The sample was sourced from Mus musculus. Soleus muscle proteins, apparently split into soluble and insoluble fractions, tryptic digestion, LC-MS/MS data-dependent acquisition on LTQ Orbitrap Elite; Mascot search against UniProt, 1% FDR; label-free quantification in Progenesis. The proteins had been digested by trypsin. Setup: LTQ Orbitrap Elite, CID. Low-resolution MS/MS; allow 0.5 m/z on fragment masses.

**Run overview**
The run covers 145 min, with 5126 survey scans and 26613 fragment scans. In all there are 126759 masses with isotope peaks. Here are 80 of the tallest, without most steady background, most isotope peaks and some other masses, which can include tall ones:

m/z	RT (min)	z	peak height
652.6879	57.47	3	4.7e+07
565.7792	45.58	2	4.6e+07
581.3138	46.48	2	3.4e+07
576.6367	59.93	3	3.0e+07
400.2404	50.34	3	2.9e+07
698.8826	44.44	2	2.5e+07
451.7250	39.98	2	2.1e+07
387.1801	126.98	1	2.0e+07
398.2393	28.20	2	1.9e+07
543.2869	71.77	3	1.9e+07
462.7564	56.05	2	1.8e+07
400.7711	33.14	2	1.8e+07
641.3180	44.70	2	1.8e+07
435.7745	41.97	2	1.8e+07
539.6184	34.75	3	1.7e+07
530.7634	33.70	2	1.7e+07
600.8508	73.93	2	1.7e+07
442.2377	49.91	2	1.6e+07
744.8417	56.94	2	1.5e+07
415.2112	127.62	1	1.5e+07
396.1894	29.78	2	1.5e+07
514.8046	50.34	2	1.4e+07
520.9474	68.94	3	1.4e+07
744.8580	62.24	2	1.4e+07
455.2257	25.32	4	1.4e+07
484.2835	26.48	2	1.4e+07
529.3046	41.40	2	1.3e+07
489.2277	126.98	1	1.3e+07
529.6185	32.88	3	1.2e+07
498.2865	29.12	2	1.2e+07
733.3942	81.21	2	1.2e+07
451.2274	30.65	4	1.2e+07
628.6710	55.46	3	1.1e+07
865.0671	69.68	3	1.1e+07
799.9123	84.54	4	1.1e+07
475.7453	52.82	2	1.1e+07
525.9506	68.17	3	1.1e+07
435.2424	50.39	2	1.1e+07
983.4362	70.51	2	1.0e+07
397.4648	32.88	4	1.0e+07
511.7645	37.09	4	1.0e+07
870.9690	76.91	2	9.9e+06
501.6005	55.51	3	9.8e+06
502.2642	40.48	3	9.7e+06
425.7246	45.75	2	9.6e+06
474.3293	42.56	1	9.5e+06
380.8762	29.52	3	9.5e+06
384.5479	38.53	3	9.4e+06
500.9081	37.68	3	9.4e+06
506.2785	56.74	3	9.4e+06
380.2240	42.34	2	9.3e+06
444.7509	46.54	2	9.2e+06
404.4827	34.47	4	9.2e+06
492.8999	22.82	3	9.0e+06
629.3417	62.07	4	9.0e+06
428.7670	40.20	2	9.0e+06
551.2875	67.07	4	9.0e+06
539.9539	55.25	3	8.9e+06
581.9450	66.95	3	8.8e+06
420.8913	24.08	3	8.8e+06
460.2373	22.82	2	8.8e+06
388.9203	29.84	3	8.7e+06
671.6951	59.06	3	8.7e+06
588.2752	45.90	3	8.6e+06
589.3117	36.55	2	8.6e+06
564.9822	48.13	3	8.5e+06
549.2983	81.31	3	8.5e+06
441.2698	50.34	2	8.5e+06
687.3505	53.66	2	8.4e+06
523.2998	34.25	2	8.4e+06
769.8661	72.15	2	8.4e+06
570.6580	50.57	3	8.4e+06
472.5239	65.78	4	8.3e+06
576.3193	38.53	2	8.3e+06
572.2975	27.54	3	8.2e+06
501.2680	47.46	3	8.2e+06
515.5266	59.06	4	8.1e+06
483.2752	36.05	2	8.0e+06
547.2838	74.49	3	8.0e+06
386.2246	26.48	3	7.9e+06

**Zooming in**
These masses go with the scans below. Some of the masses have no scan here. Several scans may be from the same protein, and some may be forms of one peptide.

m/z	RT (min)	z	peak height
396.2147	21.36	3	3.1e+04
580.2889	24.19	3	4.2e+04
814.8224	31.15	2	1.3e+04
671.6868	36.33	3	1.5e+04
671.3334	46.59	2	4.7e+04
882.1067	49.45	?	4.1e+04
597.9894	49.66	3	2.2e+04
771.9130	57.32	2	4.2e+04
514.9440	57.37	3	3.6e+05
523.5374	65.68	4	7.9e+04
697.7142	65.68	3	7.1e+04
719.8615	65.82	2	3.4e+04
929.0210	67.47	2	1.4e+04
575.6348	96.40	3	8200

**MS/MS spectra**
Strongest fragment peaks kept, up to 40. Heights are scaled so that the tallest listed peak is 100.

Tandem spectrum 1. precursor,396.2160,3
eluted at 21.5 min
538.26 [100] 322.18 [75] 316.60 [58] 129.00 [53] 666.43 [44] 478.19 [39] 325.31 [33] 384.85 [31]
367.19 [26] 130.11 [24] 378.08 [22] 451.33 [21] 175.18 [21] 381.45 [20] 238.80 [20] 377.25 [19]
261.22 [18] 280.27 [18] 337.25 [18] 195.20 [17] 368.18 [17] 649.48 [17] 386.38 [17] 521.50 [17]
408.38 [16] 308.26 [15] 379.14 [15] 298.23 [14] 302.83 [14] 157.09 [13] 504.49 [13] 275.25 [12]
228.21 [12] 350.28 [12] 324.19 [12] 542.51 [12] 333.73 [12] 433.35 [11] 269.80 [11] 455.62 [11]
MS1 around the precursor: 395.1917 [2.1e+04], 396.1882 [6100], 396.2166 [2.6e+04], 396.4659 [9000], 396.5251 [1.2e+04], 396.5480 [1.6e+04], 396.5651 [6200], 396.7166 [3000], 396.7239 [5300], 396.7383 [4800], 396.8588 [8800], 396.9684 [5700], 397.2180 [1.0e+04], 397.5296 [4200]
Rank 1: KAHALQSEFR - very high
Ions assigned:
175.18: y1
322.18: y2
451.33: y3
538.26: y4
269.80: y4²⁺
666.43: y5
333.73: y5²⁺
337.25: b3
408.38: b4
261.22: b5²⁺
649.48: b6
325.31: b6²⁺
433.35: b8²⁺ or y3-H2O

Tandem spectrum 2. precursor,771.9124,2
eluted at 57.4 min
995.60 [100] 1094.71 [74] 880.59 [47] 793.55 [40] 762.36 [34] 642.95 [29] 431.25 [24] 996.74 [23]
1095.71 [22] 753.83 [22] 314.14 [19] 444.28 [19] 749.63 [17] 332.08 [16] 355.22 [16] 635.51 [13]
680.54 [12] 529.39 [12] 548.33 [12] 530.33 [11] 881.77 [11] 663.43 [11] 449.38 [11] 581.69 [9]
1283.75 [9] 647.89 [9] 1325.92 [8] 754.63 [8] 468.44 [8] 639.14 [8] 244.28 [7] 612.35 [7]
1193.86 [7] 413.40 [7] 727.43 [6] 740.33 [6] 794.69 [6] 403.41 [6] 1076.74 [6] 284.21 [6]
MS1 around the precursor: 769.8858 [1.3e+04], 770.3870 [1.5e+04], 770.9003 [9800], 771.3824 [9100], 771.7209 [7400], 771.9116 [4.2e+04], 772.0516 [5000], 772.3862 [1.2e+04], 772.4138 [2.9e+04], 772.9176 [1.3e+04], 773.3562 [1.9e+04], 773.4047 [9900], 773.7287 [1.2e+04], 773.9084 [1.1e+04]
Rank 1: FTTVVDSPDLIHAK - very high
Ions assigned:
355.22: y3
468.44: y4
793.55: y7
880.59: y8
995.60: y9
1094.71: y10
1193.86: y11
647.89: y12²⁺
449.38: b4
548.33: b5
663.43: b6
1076.74: y10-H2O
639.14: y12-H2O²⁺
431.25: b4-H2O
635.51: a6
794.69: y7 13C
881.77: y8 13C
996.74: y9 13C
1095.71: y10 13C

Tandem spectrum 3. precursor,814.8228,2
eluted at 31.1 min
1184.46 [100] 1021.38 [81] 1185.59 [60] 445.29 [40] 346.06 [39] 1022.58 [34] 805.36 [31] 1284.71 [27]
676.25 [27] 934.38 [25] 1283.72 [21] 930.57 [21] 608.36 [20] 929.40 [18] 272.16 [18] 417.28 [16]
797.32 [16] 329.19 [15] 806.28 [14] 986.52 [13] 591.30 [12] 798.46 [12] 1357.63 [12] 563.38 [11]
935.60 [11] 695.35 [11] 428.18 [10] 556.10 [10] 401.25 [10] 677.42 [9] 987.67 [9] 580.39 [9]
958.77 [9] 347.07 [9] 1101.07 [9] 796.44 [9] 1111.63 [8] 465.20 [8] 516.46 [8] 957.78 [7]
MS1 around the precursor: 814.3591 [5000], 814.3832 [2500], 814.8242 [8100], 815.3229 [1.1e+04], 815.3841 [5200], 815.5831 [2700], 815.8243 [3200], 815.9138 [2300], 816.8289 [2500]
Rank 1: C[Carbamidomethyl]GQVYSEEC[Carbamidomethyl]DEPR - very high
Ions assigned:
272.16: y2
401.25: y3
516.46: y4
676.25: y5
805.36: y6
934.38: y7
1021.38: y8
1184.46: y9
1283.72: y10
346.06: b3
445.29: b4
608.36: b5
695.35: b6
1357.63: b11
329.19: b3-NH3
428.18: b4-NH3
591.30: b5-NH3
417.28: a4
677.42: y5 13C
1185.59: y9 13C

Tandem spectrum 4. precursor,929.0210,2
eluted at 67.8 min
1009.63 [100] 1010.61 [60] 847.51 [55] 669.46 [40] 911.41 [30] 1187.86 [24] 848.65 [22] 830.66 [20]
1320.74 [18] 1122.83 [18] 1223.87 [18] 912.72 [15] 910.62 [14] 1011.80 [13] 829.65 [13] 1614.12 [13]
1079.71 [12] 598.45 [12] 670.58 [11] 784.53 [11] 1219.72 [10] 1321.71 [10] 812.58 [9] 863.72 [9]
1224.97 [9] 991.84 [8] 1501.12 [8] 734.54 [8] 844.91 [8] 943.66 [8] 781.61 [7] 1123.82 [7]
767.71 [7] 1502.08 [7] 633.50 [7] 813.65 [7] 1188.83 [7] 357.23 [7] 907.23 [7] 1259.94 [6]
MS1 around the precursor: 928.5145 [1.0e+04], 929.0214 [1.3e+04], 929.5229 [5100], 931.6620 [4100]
Rank 1: NKLNYTLPQDAPQLLK selected as M+1 - very high
Ions assigned:
598.45: y5
669.46: y6
784.53: y7
912.72: y8
1009.63: y9
1122.83: y10
1223.87: y11
1501.12: y13
1614.12: y14
633.50: b5
734.54: b6
847.51: b7
1187.86: b10
767.71: y7-NH3
829.65: b7-H2O
830.66: b7-NH3
670.58: y6 13C
848.65: b7 13C
1010.61: y9 13C
1123.82: y10 13C
1188.83: b10 13C
1224.97: y11 13C
1502.08: y13 13C

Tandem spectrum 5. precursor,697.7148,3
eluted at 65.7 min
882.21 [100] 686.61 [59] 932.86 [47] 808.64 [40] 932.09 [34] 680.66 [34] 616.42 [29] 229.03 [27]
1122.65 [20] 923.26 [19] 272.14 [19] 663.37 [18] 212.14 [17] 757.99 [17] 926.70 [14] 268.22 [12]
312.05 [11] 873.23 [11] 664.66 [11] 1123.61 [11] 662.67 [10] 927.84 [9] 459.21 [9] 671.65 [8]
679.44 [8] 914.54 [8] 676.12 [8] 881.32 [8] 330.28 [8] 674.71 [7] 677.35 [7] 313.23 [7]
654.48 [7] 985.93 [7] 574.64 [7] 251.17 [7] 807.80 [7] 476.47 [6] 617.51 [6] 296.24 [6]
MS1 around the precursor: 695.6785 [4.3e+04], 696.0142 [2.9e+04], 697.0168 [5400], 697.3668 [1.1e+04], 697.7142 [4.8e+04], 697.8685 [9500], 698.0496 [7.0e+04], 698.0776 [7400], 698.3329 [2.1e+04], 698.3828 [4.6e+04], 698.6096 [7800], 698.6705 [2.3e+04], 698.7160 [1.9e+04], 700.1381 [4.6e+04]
Rank 1: NNTFTSVYHTPLNLTLKK - high
Ions assigned:
926.70: y8
664.66: y11²⁺
476.47: y12³⁺
932.09: y16²⁺
229.03: b2
330.28: b3
923.26: y16-H2O²⁺
212.14: b2-NH3
312.05: b3-H2O
459.21: b4-H2O
679.44: b12-H2O²⁺
927.84: y8 13C

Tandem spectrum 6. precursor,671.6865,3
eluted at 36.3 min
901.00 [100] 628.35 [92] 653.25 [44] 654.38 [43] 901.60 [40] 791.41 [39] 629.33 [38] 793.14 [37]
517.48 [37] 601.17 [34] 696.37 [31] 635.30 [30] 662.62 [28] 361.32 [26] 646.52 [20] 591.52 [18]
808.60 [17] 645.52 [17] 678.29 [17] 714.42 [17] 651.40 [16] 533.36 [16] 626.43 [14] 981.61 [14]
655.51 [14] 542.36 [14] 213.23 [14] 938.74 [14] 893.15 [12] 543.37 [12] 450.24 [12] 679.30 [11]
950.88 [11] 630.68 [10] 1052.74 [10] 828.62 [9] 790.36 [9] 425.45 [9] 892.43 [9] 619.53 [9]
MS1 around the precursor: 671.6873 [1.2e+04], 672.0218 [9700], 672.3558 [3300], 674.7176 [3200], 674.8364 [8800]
Rank 1: LVSENKYKENYQTQLR - high
Ions assigned:
517.48: y4
645.52: y5
808.60: y6
793.14: y12²⁺
901.00: y14²⁺
601.17: y14³⁺
950.88: y15²⁺
213.23: b2

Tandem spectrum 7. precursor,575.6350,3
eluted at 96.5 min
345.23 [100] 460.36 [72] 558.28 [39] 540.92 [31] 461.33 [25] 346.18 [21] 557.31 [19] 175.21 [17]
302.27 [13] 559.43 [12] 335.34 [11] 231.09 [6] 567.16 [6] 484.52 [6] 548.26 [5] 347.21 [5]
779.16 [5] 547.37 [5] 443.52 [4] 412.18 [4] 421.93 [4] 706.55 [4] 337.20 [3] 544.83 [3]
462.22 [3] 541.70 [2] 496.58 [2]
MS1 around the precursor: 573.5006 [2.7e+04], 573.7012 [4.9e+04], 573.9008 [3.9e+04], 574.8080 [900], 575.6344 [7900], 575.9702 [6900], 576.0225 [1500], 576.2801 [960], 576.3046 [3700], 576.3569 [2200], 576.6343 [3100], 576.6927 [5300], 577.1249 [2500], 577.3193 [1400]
Rank 1: unknown

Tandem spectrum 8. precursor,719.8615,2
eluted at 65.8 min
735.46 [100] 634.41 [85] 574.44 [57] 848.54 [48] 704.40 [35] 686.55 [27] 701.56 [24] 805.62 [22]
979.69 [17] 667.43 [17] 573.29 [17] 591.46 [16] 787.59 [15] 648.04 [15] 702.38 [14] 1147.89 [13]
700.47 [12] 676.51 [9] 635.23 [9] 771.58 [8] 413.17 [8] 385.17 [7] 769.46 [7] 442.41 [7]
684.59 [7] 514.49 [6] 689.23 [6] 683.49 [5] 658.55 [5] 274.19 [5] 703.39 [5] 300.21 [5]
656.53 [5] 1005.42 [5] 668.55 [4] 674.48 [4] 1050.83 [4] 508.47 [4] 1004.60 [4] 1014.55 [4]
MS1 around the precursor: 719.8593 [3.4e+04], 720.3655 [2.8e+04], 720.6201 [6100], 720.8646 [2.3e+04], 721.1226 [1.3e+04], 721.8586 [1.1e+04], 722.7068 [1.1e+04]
Rank 1: GSFPAMITPAYQR - very high
Ions assigned:
634.41: y5
735.46: y6
848.54: y7
979.69: y8
1050.83: y9
1147.89: y10
574.44: y10²⁺
648.04: y11²⁺
591.46: b6
704.40: b7
805.62: b8
274.19: b3-H2O
442.41: b5-H2O
573.29: b6-H2O
686.55: b7-H2O
787.59: b8-H2O
676.51: a7
635.23: y5 13C

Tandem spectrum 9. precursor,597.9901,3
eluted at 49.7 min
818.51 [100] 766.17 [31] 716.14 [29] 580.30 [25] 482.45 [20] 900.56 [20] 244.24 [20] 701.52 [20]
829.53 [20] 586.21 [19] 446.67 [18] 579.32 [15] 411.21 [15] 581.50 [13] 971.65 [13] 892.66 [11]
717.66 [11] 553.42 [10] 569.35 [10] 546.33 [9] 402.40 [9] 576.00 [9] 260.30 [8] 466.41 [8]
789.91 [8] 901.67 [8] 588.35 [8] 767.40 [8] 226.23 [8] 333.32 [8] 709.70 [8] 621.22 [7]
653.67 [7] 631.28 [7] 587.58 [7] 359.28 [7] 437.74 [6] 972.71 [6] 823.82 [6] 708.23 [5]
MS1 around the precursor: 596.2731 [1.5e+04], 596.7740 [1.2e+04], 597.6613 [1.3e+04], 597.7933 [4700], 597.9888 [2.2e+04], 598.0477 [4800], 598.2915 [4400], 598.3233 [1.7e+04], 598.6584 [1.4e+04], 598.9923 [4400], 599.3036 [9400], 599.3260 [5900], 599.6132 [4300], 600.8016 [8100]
Rank 1: GAAHFHSLAAQDNLVLK - very high
Ions assigned:
260.30: y2
359.28: y3
701.52: y6
829.53: y7
900.56: y8
971.65: y9
579.32: y16³⁺
411.21: b8²⁺
892.66: b9
446.67: b9²⁺
482.45: b10²⁺
546.33: b11²⁺
717.66: b14²⁺
402.40: b8-H2O²⁺
901.67: y8 13C
972.71: y9 13C

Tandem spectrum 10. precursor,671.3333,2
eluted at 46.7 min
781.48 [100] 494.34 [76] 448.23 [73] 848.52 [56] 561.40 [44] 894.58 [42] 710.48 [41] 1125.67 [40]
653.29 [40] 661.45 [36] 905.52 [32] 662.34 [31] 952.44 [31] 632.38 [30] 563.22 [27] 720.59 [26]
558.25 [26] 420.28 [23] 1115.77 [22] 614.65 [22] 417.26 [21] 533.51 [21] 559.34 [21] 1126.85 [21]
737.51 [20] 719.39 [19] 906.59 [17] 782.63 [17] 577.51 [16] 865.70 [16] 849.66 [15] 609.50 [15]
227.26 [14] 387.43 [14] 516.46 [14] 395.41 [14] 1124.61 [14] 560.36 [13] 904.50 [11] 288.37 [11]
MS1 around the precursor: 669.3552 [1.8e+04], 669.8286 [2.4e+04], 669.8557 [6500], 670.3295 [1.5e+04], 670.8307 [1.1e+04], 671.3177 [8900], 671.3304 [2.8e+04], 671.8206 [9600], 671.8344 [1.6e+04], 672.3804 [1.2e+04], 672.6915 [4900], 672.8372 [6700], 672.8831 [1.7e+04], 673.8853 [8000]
Rank 1: [Gln->pyro-Glu]-QAQHLATDVGYR - very high
Ions assigned:
395.41: y3
494.34: y4
609.50: y5
710.48: y6
781.48: y7
894.58: y8
516.46: y9²⁺
448.23: b4
561.40: b5
632.38: b6
848.52: b8
420.28: a4
782.63: y7 13C
849.66: b8 13C

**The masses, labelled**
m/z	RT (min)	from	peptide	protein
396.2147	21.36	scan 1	KAHALQSEFR	Nrap
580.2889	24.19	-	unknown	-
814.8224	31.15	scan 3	C[Carbamidomethyl]GQVYSEEC[Carbamidomethyl]DEPR	Nrap
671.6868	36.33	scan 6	LVSENKYKENYQTQLR	a variant or close relative of Nrap
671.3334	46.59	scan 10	[Gln->pyro-Glu]-QAQHLATDVGYR	Nrap
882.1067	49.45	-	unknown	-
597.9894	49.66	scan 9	GAAHFHSLAAQDNLVLK	Nrap
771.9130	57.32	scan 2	FTTVVDSPDLIHAK	Nrap
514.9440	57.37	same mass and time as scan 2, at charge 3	FTTVVDSPDLIHAK	Nrap
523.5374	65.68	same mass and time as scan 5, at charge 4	NNTFTSVYHTPLNLTLKK	Nrap
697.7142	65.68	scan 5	NNTFTSVYHTPLNLTLKK	Nrap
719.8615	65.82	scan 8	GSFPAMITPAYQR	Nrap
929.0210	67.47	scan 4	NKLNYTLPQDAPQLLK selected as M+1	Nrap
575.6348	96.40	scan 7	unknown	-

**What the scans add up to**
- Scans 1, 2, 3, 4, 5, 6, 8, 9 and 10: 9 peptides of Nebulin-related-anchoring protein (Nrap, Q80XB4) or of its close relatives.